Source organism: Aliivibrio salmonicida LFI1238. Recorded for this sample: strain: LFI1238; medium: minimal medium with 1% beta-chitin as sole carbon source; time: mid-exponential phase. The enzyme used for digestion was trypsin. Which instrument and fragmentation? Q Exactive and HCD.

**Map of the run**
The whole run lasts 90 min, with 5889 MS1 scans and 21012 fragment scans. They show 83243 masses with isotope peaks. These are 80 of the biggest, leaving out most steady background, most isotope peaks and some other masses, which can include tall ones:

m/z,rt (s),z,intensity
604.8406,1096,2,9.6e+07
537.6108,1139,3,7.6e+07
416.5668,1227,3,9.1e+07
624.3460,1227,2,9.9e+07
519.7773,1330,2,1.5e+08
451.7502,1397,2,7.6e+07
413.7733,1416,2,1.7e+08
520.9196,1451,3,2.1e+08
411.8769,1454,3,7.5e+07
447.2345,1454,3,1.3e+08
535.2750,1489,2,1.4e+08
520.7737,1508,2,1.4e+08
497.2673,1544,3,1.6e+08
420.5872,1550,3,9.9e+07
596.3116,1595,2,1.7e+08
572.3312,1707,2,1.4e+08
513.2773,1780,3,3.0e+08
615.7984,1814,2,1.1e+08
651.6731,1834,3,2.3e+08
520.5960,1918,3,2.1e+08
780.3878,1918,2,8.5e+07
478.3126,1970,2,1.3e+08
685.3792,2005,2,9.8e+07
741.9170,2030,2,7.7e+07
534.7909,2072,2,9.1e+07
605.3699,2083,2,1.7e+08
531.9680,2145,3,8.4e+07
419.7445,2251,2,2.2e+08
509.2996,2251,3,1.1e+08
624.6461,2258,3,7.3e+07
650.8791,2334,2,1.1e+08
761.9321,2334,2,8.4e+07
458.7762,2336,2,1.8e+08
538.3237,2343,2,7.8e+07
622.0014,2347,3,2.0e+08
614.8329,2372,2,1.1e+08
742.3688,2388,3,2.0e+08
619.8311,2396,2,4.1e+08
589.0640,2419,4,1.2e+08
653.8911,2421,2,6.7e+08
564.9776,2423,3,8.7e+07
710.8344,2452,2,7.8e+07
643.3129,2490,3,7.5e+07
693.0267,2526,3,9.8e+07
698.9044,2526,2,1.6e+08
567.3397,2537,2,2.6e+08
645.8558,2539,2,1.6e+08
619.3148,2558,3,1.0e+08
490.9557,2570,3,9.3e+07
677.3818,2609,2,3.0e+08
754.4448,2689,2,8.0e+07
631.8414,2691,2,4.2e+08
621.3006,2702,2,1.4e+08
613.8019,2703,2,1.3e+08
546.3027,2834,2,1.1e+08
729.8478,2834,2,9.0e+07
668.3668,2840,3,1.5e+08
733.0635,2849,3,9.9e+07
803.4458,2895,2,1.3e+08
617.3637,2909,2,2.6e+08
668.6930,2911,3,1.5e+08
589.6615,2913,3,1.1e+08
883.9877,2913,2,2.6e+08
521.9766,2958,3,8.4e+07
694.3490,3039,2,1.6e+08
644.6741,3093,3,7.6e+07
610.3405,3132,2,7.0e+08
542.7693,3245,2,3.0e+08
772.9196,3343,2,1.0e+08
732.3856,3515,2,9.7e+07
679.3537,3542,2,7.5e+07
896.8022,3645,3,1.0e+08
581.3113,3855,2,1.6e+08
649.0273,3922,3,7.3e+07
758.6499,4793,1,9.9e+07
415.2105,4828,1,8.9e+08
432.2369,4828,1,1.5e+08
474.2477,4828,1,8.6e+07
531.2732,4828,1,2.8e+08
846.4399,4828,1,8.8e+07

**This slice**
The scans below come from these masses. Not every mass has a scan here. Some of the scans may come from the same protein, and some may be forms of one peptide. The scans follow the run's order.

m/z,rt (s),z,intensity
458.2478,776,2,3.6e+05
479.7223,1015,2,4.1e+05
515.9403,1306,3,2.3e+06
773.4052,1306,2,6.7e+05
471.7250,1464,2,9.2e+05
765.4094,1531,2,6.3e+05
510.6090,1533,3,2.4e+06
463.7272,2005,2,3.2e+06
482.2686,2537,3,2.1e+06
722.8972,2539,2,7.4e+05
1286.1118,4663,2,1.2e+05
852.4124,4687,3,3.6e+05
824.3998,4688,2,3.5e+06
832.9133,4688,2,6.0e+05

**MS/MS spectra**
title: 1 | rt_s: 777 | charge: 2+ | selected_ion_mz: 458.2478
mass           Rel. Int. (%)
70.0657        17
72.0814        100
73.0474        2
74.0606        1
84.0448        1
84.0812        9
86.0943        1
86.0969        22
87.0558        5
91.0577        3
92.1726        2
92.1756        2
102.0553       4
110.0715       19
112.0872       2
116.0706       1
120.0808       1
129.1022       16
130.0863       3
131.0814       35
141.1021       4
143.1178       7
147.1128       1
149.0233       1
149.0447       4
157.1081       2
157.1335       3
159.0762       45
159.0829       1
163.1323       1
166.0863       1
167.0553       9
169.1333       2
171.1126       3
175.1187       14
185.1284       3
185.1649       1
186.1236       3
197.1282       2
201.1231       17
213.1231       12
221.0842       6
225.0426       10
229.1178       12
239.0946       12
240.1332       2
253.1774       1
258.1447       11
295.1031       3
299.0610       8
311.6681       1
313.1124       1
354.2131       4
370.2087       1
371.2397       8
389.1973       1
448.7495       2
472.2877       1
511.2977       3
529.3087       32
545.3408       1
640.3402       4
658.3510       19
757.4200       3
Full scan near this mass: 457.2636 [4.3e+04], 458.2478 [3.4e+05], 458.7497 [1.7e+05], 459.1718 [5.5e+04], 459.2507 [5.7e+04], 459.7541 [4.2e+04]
Top candidate: SAVEGTPVR
Match probability: 0.99
From: inorganic diphosphatase (ppaC, B6ES08)
Peak annotations:
175.12 → y1
371.24 → y3
472.29 → y4
529.31 → y5
658.35 → y6
757.42 → y7
159.08 → b2
258.14 → b3
157.11 → y1-H2O
354.21 → y3-NH3
511.30 → y5-H2O
640.34 → y6-H2O
370.21 → y7-H2O^2
240.13 → b3-H2O
131.08 → a2
143.12 → int AV-CO
169.13 → int PV-CO
171.11 → int AV
197.13 → int PV
201.12 → int VE-CO
229.12 → int VE
70.07 → P immonium
72.08 → V immonium
74.06 → T immonium
84.04 → E-H2O immonium
102.06 → E immonium
112.09 → R-NH3 immonium

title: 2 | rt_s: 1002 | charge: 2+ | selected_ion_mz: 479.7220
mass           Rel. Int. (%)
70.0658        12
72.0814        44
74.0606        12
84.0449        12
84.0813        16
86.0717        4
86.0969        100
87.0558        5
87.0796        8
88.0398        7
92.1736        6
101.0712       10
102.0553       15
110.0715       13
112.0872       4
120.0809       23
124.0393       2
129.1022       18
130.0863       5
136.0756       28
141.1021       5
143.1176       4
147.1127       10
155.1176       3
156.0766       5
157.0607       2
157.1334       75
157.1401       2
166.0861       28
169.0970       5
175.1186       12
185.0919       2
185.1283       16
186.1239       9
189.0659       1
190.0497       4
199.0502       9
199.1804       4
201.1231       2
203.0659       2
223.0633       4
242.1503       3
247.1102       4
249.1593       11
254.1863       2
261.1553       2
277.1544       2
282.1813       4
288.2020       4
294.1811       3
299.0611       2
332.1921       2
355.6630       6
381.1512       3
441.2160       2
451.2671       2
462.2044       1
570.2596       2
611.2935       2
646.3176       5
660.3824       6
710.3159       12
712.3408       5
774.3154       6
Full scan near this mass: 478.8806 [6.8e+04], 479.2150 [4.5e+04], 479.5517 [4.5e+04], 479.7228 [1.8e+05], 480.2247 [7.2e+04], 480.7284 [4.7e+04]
Top candidate: ALGM[+15.9949]EM[+15.9949]FK
Match probability: 0.99
From: inorganic diphosphatase (ppaC, B6ES08)
Peak annotations:
147.11 → y1
294.18 → y2
441.22 → y3
570.26 → y4
774.32 → y6
185.13 → b2
242.15 → b3
129.10 → y1-H2O
130.09 → y1-NH3
277.15 → y2-NH3
710.32 → y6-CH4SO
157.13 → a2
84.04 → E-H2O immonium
84.08 → K-NH3 immonium
86.10 → L/I immonium
102.06 → E immonium
120.08 → F immonium

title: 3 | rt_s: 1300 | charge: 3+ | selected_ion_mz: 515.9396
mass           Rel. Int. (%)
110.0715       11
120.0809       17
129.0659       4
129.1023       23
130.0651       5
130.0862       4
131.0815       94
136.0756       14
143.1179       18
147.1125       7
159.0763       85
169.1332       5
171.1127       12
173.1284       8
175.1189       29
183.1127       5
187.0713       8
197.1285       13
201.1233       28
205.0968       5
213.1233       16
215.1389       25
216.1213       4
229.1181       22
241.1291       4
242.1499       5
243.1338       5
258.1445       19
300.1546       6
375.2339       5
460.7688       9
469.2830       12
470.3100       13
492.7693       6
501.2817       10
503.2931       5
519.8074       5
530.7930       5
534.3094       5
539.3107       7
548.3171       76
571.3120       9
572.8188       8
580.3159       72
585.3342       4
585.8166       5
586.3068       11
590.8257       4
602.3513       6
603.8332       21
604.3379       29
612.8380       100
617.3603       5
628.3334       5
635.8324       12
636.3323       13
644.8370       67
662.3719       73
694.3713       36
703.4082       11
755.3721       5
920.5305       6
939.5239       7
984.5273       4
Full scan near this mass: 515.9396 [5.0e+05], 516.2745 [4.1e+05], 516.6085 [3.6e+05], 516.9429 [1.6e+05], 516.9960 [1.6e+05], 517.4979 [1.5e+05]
Compared with scan 1, this peptide measures about 630.32 Da heavier. Recurring here: scan 1's b2, b3 and y1.
Top candidate: SAVEGTPVRDLVM[+15.9949]R
Match probability: 0.99
From: inorganic diphosphatase (ppaC, B6ES08)
Peak annotations:
175.12 → y1
534.31 → y4
501.28 → y8^2
580.32 → y10^2
644.84 → y11^2
694.37 → y12^2
159.08 → b2
258.14 → b3
612.84 → b12^2
470.31 → y4-CH4SO
585.33 → y5-CH4SO
984.53 → y8-NH3
469.28 → y8-CH4SO^2
492.77 → y8-NH3^2
548.32 → y10-CH4SO^2
571.31 → y10-H2O^2
635.83 → y11-H2O^2
662.37 → y12-CH4SO^2
603.83 → b12-H2O^2
131.08 → a2
143.12 → int AV-CO
169.13 → int PV-CO
171.11 → int AV
187.07 → int EG
197.13 → int PV
201.12 → int VE-CO
229.12 → int VE
300.15 → int AVE
636.33 → y11-H2O^2+i
Another precursor seems to contribute: EILQDNKVTQSLR/3 at m/z 515.29, with b2 243.13, y3 375.23, y4 503.29, y5 604.34, y6 703.41

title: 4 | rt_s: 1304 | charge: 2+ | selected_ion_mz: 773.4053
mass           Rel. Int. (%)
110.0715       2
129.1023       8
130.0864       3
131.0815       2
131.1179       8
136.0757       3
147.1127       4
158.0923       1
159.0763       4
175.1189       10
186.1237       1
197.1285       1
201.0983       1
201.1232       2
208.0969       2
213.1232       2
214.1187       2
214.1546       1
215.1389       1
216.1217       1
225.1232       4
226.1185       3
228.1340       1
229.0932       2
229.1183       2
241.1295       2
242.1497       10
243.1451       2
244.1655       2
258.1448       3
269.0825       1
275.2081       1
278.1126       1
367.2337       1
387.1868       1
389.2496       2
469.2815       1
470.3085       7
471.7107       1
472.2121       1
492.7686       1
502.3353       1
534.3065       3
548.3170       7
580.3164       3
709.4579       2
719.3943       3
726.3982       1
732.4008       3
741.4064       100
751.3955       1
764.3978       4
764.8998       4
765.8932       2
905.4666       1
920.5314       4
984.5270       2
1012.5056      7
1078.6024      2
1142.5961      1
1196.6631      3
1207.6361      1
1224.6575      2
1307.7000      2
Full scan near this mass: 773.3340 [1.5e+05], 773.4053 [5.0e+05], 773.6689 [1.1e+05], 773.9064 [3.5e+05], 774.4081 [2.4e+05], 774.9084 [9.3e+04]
Same neutral mass as scan 3, in a different charge state and at about the same time. Shared peaks include that scan's b2, b3, y1, y4 and y10^2.
Top candidate: SAVEGTPVRDLVM[+15.9949]R
Match probability: 0.90
From: inorganic diphosphatase (ppaC, B6ES08)
Peak annotations:
175.12 → y1
534.31 → y4
580.32 → y10^2
159.08 → b2
258.14 → b3
387.19 → b4
1012.51 → b10
1224.66 → b12
158.09 → y1-NH3
470.31 → y4-CH4SO
984.53 → y8-NH3
492.77 → y8-NH3^2
1142.60 → y10-NH3
548.32 → y10-CH4SO^2
1207.64 → b12-NH3
1307.70 → b13-CH4SO
131.08 → a2
1196.66 → a12
741.41 → parent-CH4SO^2
764.40 → parent-H2O^2
764.90 → parent-NH3^2

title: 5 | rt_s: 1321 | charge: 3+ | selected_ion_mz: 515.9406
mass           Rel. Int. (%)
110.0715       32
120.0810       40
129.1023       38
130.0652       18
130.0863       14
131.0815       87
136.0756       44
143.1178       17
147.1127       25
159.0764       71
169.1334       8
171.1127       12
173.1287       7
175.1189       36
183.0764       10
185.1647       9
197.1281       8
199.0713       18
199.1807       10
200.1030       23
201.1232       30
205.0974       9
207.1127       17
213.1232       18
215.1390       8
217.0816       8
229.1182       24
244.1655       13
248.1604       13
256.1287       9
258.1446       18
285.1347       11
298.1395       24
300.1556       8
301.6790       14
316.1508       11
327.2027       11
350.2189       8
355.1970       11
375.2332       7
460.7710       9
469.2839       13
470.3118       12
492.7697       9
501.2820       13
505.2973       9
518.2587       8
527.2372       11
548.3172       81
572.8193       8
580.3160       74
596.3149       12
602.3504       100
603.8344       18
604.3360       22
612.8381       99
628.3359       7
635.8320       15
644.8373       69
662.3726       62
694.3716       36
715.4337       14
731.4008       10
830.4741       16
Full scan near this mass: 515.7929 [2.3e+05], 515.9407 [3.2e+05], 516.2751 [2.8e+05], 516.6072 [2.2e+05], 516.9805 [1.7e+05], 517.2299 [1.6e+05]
Same precursor as scan 3 and at about the same time. The peaks in common include that scan's b2, b3, b12^2, y1, y8^2, y10^2, y11^2 and y12^2.
Top candidate: SAVEGTPVRDLVM[+15.9949]R
Match probability: 0.90
From: inorganic diphosphatase (ppaC, B6ES08)
Peak annotations:
175.12 → y1
501.28 → y8^2
580.32 → y10^2
644.84 → y11^2
694.37 → y12^2
159.08 → b2
258.14 → b3
612.84 → b12^2
470.31 → y4-CH4SO
469.28 → y8-CH4SO^2
492.77 → y8-NH3^2
548.32 → y10-CH4SO^2
635.83 → y11-H2O^2
662.37 → y12-CH4SO^2
131.08 → a2
256.13 → int GTP
300.16 → int AVE
355.20 → int GTPV

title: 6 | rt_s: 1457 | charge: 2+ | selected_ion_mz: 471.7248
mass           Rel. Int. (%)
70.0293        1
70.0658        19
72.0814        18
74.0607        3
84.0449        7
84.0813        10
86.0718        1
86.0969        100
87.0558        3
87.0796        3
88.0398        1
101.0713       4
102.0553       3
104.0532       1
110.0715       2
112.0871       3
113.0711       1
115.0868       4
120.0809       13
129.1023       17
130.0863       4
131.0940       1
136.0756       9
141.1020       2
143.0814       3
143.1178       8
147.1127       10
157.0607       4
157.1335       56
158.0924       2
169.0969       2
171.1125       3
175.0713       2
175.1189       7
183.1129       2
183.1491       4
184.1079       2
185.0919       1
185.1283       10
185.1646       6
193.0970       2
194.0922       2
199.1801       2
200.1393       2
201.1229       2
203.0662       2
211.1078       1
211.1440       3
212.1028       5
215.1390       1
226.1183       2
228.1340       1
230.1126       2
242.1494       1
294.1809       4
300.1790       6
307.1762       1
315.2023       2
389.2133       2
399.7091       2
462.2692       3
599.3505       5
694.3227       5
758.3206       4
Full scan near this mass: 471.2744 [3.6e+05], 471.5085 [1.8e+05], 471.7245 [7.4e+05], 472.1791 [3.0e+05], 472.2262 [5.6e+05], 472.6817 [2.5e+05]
Relative to scan 2, this peptide measures about 15.99 Da lighter. Recurring here: that scan's b2, b3, y1 and y2. Moved by the same mass: that scan's y6 to 758.32.
Top candidate: ALGM[+15.9949]EMFK
Match probability: 0.55
Next best: ALGMEM[+15.9949]FK, probability 0.45
These differ only in where the modification sits.
From: inorganic diphosphatase (ppaC, B6ES08)
Peak annotations, taking the likeliest candidate:
147.11 → y1
294.18 → y2
758.32 → y6
185.13 → b2
242.15 → b3
129.10 → y1-H2O
130.09 → y1-NH3
694.32 → y6-CH4SO
157.13 → a2
143.12 → int LG-CO
171.11 → int LG
84.04 → E-H2O immonium
84.08 → K-NH3 immonium
86.10 → L/I immonium
102.06 → E immonium
104.05 → M immonium
120.08 → F immonium

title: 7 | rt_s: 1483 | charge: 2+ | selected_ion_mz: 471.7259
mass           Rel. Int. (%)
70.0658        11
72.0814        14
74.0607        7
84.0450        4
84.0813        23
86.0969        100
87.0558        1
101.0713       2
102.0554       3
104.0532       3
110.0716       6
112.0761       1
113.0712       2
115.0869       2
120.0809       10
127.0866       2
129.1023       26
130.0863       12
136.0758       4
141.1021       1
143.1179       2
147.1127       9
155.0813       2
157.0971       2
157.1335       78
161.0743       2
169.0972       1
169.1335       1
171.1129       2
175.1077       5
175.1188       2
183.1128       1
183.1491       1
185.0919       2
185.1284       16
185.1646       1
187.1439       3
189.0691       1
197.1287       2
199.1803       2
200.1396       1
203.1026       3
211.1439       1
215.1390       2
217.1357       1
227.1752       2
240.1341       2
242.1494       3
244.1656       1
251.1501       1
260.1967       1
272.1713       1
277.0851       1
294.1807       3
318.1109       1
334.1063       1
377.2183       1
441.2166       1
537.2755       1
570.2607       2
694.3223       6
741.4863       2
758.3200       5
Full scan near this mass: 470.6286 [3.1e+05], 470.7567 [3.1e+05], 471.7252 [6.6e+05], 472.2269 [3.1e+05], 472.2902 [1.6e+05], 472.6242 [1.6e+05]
Against scan 2, the neutral mass is about 15.99 Da lighter. The peaks in common include that scan's b2, b3, y1, y2, y3 and y4. Shifted by that mass: that scan's y6 to 758.32.
Top candidate: ALGMEM[+15.9949]FK
Match probability: 0.98
From: inorganic diphosphatase (ppaC, B6ES08)
Peak annotations:
147.11 → y1
294.18 → y2
441.22 → y3
570.26 → y4
758.32 → y6
185.13 → b2
242.15 → b3
129.10 → y1-H2O
130.09 → y1-NH3
377.22 → y3-CH4SO
694.32 → y6-CH4SO
157.13 → a2
143.12 → int LG-CO
161.07 → int GM-CO
171.11 → int LG
189.07 → int GM
277.09 → int EM[+15.9949]
318.11 → int GME
84.05 → E-H2O immonium
84.08 → K-NH3 immonium
86.10 → L/I immonium
102.06 → E immonium
104.05 → M immonium
120.08 → F immonium

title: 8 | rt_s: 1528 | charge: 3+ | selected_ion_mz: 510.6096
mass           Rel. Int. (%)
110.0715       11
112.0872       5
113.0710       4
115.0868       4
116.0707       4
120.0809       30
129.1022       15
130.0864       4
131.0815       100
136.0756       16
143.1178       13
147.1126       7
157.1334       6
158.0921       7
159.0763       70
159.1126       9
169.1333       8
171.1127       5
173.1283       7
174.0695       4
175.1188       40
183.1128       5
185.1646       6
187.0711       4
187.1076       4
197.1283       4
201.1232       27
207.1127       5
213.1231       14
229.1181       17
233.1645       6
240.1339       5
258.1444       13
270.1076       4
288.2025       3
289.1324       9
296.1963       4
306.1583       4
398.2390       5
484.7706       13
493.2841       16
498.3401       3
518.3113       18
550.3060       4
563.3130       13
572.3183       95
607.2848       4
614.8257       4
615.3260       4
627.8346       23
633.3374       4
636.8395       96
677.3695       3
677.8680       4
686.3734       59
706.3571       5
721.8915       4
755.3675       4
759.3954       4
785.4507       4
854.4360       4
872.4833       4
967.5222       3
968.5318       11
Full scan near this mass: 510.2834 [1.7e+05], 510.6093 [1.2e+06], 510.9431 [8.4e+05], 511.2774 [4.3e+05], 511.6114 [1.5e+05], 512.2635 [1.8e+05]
Against scan 4, the neutral mass is about 15.99 Da lighter. Shared peaks include scan 4's b2, b3 and y1. Moved by the same mass, divided by the ion's charge: that scan's y4 to 518.31, y10^2 to 572.32.
Top candidate: SAVEGTPVRDLVMR
Match probability: 0.99
From: inorganic diphosphatase (ppaC, B6ES08)
Peak annotations:
175.12 → y1
306.16 → y2
518.31 → y4
633.34 → y5
493.28 → y8^2
572.32 → y10^2
636.84 → y11^2
686.37 → y12^2
721.89 → y13^2
159.08 → b2
258.14 → b3
158.09 → y1-NH3
289.13 → y2-NH3
615.33 → y5-H2O
968.53 → y8-NH3
484.77 → y8-NH3^2
563.31 → y10-H2O^2
627.83 → y11-H2O^2
677.37 → y12-H2O^2
240.13 → b3-H2O
131.08 → a2
143.12 → int AV-CO
169.13 → int PV-CO
171.11 → int AV
187.07 → int EG
197.13 → int PV
201.12 → int VE-CO
229.12 → int VE
112.09 → R-NH3 immonium
677.87 → y12-H2O^2+i

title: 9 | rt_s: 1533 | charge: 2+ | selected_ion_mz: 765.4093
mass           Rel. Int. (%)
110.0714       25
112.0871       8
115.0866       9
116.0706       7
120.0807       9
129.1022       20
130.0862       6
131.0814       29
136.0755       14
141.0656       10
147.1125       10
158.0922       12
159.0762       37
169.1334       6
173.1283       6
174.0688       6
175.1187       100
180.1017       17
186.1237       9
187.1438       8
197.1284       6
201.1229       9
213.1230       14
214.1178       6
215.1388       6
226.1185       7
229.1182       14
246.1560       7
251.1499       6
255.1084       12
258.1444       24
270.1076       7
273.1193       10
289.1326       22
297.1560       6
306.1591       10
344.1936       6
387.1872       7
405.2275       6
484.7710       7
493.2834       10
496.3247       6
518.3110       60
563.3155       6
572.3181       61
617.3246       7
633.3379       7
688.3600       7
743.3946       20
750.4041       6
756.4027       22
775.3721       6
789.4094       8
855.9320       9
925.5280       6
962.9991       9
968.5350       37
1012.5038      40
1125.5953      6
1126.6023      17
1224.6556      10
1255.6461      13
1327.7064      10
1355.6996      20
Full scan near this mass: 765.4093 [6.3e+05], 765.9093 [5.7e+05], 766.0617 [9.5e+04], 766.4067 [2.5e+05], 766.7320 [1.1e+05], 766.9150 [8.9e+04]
The same neutral mass as scan 8, at another charge and at about the same time. The peaks in common include that scan's b2, b3, y1, y2, y4, y5, y8^2 and y10^2.
Top candidate: SAVEGTPVRDLVMR
Match probability: 0.99
From: inorganic diphosphatase (ppaC, B6ES08)
Peak annotations:
175.12 → y1
306.16 → y2
405.23 → y3
518.31 → y4
633.34 → y5
493.28 → y8^2
572.32 → y10^2
159.08 → b2
258.14 → b3
387.19 → b4
1012.50 → b10
1125.60 → b11
1224.66 → b12
1355.70 → b13
158.09 → y1-NH3
289.13 → y2-NH3
968.54 → y8-NH3
484.77 → y8-NH3^2
1126.60 → y10-NH3
563.32 → y10-H2O^2
1255.65 → y11-NH3
141.07 → b2-H2O
131.08 → a2
1327.71 → a13
756.40 → parent-H2O^2
169.13 → int PV-CO
197.13 → int PV
201.12 → int VE-CO
229.12 → int VE
112.09 → R-NH3 immonium

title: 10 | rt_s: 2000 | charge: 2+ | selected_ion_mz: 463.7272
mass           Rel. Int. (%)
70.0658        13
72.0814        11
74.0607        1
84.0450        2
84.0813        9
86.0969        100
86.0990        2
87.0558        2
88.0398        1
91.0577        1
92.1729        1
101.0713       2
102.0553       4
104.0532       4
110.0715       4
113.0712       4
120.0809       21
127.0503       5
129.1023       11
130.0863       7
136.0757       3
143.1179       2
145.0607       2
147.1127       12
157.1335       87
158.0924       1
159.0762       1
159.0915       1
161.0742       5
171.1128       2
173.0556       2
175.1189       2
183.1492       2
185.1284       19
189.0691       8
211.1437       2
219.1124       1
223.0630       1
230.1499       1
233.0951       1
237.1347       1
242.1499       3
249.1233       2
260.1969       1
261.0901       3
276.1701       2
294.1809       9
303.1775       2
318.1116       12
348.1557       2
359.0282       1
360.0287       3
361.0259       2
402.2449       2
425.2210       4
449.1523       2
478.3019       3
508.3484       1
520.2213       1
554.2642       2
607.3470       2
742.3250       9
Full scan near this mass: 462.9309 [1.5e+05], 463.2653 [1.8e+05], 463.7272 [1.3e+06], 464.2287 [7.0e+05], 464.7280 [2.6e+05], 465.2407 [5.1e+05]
Against scan 7, this peptide measures about 16.00 Da lighter. The peaks in common include scan 7's b2, b3, y1 and y2. Shifted by that mass: scan 7's y3 to 425.22, y4 to 554.26, y6 to 742.33.
Top candidate: ALGMEMFK
Match probability: 0.99
From: inorganic diphosphatase (ppaC, B6ES08)
Peak annotations:
147.11 → y1
294.18 → y2
425.22 → y3
554.26 → y4
742.33 → y6
185.13 → b2
242.15 → b3
129.10 → y1-H2O
130.09 → y1-NH3
276.17 → y2-H2O
157.13 → a2
143.12 → int LG-CO
161.07 → int GM-CO
171.11 → int LG
189.07 → int GM
233.10 → int ME-CO
261.09 → int ME
318.11 → int GME
449.15 → int GMEM
84.05 → E-H2O immonium
84.08 → K-NH3 immonium
86.10 → L/I immonium
102.06 → E immonium
104.05 → M immonium
120.08 → F immonium

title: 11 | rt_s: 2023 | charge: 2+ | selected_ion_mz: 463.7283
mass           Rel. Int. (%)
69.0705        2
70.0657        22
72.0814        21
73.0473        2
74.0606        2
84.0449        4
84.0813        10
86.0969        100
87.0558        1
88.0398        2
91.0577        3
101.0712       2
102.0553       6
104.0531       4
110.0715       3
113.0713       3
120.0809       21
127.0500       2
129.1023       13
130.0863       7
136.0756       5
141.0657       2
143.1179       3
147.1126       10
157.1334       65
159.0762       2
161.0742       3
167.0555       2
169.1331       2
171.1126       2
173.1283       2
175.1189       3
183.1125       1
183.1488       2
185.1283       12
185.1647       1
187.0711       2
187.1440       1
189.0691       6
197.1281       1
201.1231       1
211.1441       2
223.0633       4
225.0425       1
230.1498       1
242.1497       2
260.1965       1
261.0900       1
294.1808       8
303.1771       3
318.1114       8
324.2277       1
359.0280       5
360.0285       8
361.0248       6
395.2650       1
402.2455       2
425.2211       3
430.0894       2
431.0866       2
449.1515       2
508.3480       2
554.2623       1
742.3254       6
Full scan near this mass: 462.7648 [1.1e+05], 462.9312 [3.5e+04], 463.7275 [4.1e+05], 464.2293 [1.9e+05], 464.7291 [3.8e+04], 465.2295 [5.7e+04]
Same precursor as scan 10 and at about the same time. The peaks in common include scan 10's b2, b3, y1, y2, y3, y4 and y6.
Top candidate: ALGMEMFK
Match probability: 0.99
From: inorganic diphosphatase (ppaC, B6ES08)
Peak annotations:
147.11 → y1
294.18 → y2
425.22 → y3
554.26 → y4
742.33 → y6
185.13 → b2
242.15 → b3
129.10 → y1-H2O
130.09 → y1-NH3
157.13 → a2
143.12 → int LG-CO
161.07 → int GM-CO
171.11 → int LG
189.07 → int GM
261.09 → int ME
318.11 → int GME
449.15 → int GMEM
84.04 → E-H2O immonium
84.08 → K-NH3 immonium
86.10 → L/I immonium
102.06 → E immonium
104.05 → M immonium
120.08 → F immonium

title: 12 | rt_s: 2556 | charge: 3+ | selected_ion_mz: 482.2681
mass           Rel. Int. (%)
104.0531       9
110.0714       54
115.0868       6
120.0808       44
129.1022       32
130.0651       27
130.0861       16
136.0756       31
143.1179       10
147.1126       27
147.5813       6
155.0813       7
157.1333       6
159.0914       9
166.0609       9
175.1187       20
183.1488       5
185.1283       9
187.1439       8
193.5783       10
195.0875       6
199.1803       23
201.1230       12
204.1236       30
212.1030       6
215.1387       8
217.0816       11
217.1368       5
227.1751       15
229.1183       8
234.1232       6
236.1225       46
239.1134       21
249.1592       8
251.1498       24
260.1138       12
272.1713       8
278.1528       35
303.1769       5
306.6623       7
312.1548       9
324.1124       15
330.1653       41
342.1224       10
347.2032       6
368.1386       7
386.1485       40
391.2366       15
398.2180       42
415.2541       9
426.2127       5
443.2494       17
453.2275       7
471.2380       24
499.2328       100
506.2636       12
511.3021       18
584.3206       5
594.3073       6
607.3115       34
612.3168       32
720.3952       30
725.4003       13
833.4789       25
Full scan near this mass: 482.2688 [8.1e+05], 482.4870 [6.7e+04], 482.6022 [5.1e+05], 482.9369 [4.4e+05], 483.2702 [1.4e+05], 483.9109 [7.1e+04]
Top candidate: HTM[+15.9949]ILLLTDIMK
Match probability: 0.99
From: inorganic diphosphatase (ppaC, B6ES08)
Peak annotations:
147.11 → y1
278.15 → y2
391.24 → y3
506.26 → y4
607.31 → y5
720.40 → y6
833.48 → y7
239.11 → b2
386.15 → b3
193.58 → b3^2
499.23 → b4
612.32 → b5
306.66 → b5^2
725.40 → b6
584.32 → b10^2
129.10 → y1-H2O
130.09 → y1-NH3
368.14 → b3-H2O
594.31 → b5-H2O
471.24 → a4
187.14 → int LT-CO
199.18 → int IL-CO
201.12 → int DI-CO
215.14 → int LT
217.08 → int TD
227.18 → int IL
229.12 → int DI
312.15 → int LTD-H2O
330.17 → int LTD
443.25 → int LLTD
104.05 → M immonium
110.07 → H immonium

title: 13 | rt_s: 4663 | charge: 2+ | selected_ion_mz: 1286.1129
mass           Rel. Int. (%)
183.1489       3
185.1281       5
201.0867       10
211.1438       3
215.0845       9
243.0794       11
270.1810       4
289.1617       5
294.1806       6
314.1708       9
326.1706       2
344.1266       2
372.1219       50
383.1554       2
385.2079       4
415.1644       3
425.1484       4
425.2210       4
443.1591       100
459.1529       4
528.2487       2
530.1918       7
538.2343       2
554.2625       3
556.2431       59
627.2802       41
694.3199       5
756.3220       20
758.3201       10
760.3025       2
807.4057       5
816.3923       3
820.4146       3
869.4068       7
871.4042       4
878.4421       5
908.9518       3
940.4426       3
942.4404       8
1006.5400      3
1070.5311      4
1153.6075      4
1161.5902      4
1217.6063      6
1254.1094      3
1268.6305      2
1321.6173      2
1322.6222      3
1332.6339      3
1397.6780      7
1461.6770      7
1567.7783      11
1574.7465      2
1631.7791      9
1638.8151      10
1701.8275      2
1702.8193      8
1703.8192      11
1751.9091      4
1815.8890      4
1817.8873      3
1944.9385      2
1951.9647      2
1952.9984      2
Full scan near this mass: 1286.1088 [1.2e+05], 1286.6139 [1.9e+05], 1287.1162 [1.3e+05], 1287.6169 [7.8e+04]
Relative to scan 11, this peptide measures about 1644.77 Da heavier. Recurring here: that scan's y2, y3 and y4.
Top candidate: C[+39.9949]VEALAEIAGIEDFKALGM[+15.9949]EMFK
Match probability: 0.75
Next best: other, probability 0.25
From: inorganic diphosphatase (ppaC, B6ES08), if the peptide is right
Peak annotations:
294.18 → y2
425.22 → y3
554.26 → y4
758.32 → y6
871.40 → y7
942.44 → y8
1070.53 → y9
1217.61 → y10
1332.63 → y11
1461.68 → y12
1574.75 → y13
1631.78 → y14
816.39 → y14^2
1702.82 → y15
1815.89 → y16
1944.94 → y17
243.08 → b2
372.12 → b3
443.16 → b4
556.24 → b5
627.28 → b6
756.32 → b7
869.41 → b8
940.44 → b9
694.32 → y6-CH4SO
807.41 → y7-CH4SO
878.44 → y8-CH4SO
1006.54 → y9-CH4SO
1153.61 → y10-CH4SO
1268.63 → y11-CH4SO
1397.68 → y12-CH4SO
1567.78 → y14-CH4SO
1638.82 → y15-CH4SO
1751.91 → y16-CH4SO
425.15 → b4-H2O
538.23 → b5-H2O
215.08 → a2
344.13 → a3
415.16 → a4
528.25 → a5
1254.11 → parent-CH4SO^2
185.13 → int AL
201.09 → int EA
314.17 → int EAL
385.21 → int EALA
1703.82 → y15+i

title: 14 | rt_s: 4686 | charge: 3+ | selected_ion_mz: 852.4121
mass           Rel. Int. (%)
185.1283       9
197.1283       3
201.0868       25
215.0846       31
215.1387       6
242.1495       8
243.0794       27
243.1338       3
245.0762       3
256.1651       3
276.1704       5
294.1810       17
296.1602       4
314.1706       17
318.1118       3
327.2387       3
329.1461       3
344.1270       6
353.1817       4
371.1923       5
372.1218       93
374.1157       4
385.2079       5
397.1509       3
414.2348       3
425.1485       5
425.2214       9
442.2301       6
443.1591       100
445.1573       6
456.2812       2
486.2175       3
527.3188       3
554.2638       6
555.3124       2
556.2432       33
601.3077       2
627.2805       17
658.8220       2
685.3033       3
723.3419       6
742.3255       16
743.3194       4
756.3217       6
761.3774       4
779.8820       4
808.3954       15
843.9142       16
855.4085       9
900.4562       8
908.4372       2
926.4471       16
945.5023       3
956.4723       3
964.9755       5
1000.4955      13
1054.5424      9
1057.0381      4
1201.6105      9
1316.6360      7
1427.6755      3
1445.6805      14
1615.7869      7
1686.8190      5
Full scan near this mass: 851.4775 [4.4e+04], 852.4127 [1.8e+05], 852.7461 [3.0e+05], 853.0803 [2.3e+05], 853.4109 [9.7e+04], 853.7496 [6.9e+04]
Relative to scan 11, this peptide measures about 1628.77 Da heavier. Shared peaks include that scan's y2, y3, y4 and y6.
Top candidate: C[+39.9949]VEALAEIAGIEDFKALGMEMFK
Match probability: 0.75
Next best: other, probability 0.25
From: inorganic diphosphatase (ppaC, B6ES08), if the peptide is right
Peak annotations:
294.18 → y2
425.22 → y3
554.26 → y4
685.30 → y5
742.33 → y6
855.41 → y7
926.45 → y8
1054.54 → y9
1201.61 → y10
601.31 → y10^2
1316.64 → y11
658.82 → y11^2
1445.68 → y12
723.34 → y12^2
779.88 → y13^2
1615.79 → y14
808.40 → y14^2
1686.82 → y15
843.91 → y15^2
900.46 → y16^2
964.98 → y17^2
1000.50 → y18^2
1057.04 → y19^2
243.08 → b2
372.12 → b3
443.16 → b4
556.24 → b5
627.28 → b6
756.32 → b7
276.17 → y2-H2O
908.44 → y8-H2O
1427.68 → y12-H2O
956.47 → y17-NH3^2
425.15 → b4-H2O
215.08 → a2
344.13 → a3
185.13 → int AL
201.09 → int EA
215.14 → int EI-CO
242.15 → int IAG
243.13 → int EI
245.08 → int ED
256.17 → int ALA
296.16 → int EAL-H2O
314.17 → int EAL
318.11 → int GME
371.19 → int EIAG
385.21 → int EALA

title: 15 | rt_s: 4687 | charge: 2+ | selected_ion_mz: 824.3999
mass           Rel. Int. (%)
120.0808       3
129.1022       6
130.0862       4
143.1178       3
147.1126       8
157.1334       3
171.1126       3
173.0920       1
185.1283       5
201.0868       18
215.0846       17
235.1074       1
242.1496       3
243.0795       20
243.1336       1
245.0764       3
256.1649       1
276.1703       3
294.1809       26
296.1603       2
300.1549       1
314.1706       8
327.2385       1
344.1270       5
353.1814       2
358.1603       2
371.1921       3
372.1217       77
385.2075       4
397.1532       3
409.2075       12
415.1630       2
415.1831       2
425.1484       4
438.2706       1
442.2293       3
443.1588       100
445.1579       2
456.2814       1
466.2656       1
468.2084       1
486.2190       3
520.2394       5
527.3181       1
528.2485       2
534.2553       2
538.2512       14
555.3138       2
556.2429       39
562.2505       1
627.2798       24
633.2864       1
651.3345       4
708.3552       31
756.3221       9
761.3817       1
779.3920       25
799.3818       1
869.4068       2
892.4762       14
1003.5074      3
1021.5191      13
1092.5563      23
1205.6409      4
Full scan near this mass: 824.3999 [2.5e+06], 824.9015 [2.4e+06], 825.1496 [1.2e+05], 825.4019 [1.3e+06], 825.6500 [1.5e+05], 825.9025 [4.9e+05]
Top candidate: C[+39.9949]VEALAEIAGIEDFK
Match probability: 0.75
Next best: other, probability 0.25
From: inorganic diphosphatase (ppaC, B6ES08), if the peptide is right
Peak annotations:
147.11 → y1
294.18 → y2
409.21 → y3
538.25 → y4
651.33 → y5
708.36 → y6
779.39 → y7
892.48 → y8
1021.52 → y9
1092.56 → y10
1205.64 → y11
243.08 → b2
372.12 → b3
443.16 → b4
556.24 → b5
627.28 → b6
756.32 → b7
869.41 → b8
129.10 → y1-H2O
130.09 → y1-NH3
276.17 → y2-H2O
520.24 → y4-H2O
761.38 → y7-H2O
1003.51 → y9-H2O
425.15 → b4-H2O
215.08 → a2
344.13 → a3
415.16 → a4
528.25 → a5
143.12 → int GI-CO
157.13 → int AL-CO
171.11 → int GI
173.09 → int EA-CO
185.13 → int AL
201.09 → int EA
242.15 → int IAG
243.13 → int EI
245.08 → int ED
256.16 → int ALA
296.16 → int EAL-H2O
300.15 → int VEA
314.17 → int EAL
358.16 → int IED
371.19 → int EIAG
385.21 → int EALA
415.18 → int GIED
120.08 → F immonium

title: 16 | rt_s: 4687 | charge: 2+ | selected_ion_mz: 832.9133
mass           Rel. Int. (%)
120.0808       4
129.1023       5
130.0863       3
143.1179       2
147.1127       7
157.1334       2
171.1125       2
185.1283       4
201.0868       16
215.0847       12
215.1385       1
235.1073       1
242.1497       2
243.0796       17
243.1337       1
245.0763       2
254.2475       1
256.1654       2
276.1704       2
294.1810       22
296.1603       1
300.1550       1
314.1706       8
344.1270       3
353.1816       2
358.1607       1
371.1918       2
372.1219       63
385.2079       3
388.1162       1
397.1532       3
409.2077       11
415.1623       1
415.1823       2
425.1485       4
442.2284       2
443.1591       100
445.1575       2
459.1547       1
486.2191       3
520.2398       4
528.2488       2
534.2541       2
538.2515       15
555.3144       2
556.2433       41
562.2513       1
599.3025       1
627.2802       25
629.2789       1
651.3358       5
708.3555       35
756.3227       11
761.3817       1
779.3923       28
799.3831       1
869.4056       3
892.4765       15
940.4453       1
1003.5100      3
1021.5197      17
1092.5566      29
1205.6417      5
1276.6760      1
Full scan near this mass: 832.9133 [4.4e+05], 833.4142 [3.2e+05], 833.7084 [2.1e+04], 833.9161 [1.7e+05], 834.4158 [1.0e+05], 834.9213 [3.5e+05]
Top candidate: C[+57.0215]VEALAEIAGIEDFK
Match probability: 0.99
From: inorganic diphosphatase (ppaC, B6ES08)
Peak annotations:
147.11 → y1
294.18 → y2
409.21 → y3
538.25 → y4
651.34 → y5
708.36 → y6
779.39 → y7
892.48 → y8
1021.52 → y9
1092.56 → y10
1205.64 → y11
1276.68 → y12
129.10 → y1-H2O
130.09 → y1-NH3
276.17 → y2-H2O
520.24 → y4-H2O
761.38 → y7-H2O
1003.51 → y9-H2O
242.15 → int IAG
256.17 → int ALA
296.16 → int EAL-H2O
300.16 → int VEA
314.17 → int EAL
358.16 → int IED
371.19 → int EIAG
385.21 → int EALA
415.18 → int GIED
120.08 → F immonium

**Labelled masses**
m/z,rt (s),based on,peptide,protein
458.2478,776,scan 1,SAVEGTPVR,ppaC
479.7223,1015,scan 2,ALGM[+15.9949]EM[+15.9949]FK,ppaC
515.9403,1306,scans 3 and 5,SAVEGTPVRDLVM[+15.9949]R,ppaC
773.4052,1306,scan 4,SAVEGTPVRDLVM[+15.9949]R,ppaC
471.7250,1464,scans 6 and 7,ALGMEM[+15.9949]FK,ppaC
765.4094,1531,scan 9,SAVEGTPVRDLVMR,ppaC
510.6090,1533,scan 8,SAVEGTPVRDLVMR,ppaC
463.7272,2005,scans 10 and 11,ALGMEMFK,ppaC
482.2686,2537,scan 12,HTM[+15.9949]ILLLTDIMK,ppaC
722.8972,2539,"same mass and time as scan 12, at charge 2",HTM[+15.9949]ILLLTDIMK,ppaC
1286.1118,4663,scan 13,C[+39.9949]VEALAEIAGIEDFKALGM[+15.9949]EMFK (uncertain),"ppaC, if the peptide is right"
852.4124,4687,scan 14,C[+39.9949]VEALAEIAGIEDFKALGMEMFK (uncertain),"ppaC, if the peptide is right"
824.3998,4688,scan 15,C[+39.9949]VEALAEIAGIEDFK (uncertain),"ppaC, if the peptide is right"
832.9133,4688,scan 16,C[+57.0215]VEALAEIAGIEDFK,ppaC

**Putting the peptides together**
- Scans 1, 2, 3, 4, 5, 6, 7, 8, 9, 10, 11, 12 and 16: 5 peptides of inorganic diphosphatase (ppaC, B6ES08). These scans cover residues 162-184, 187-200 and 246-257 of its 306 residues. Scans 13, 14 and 15 may belong here too.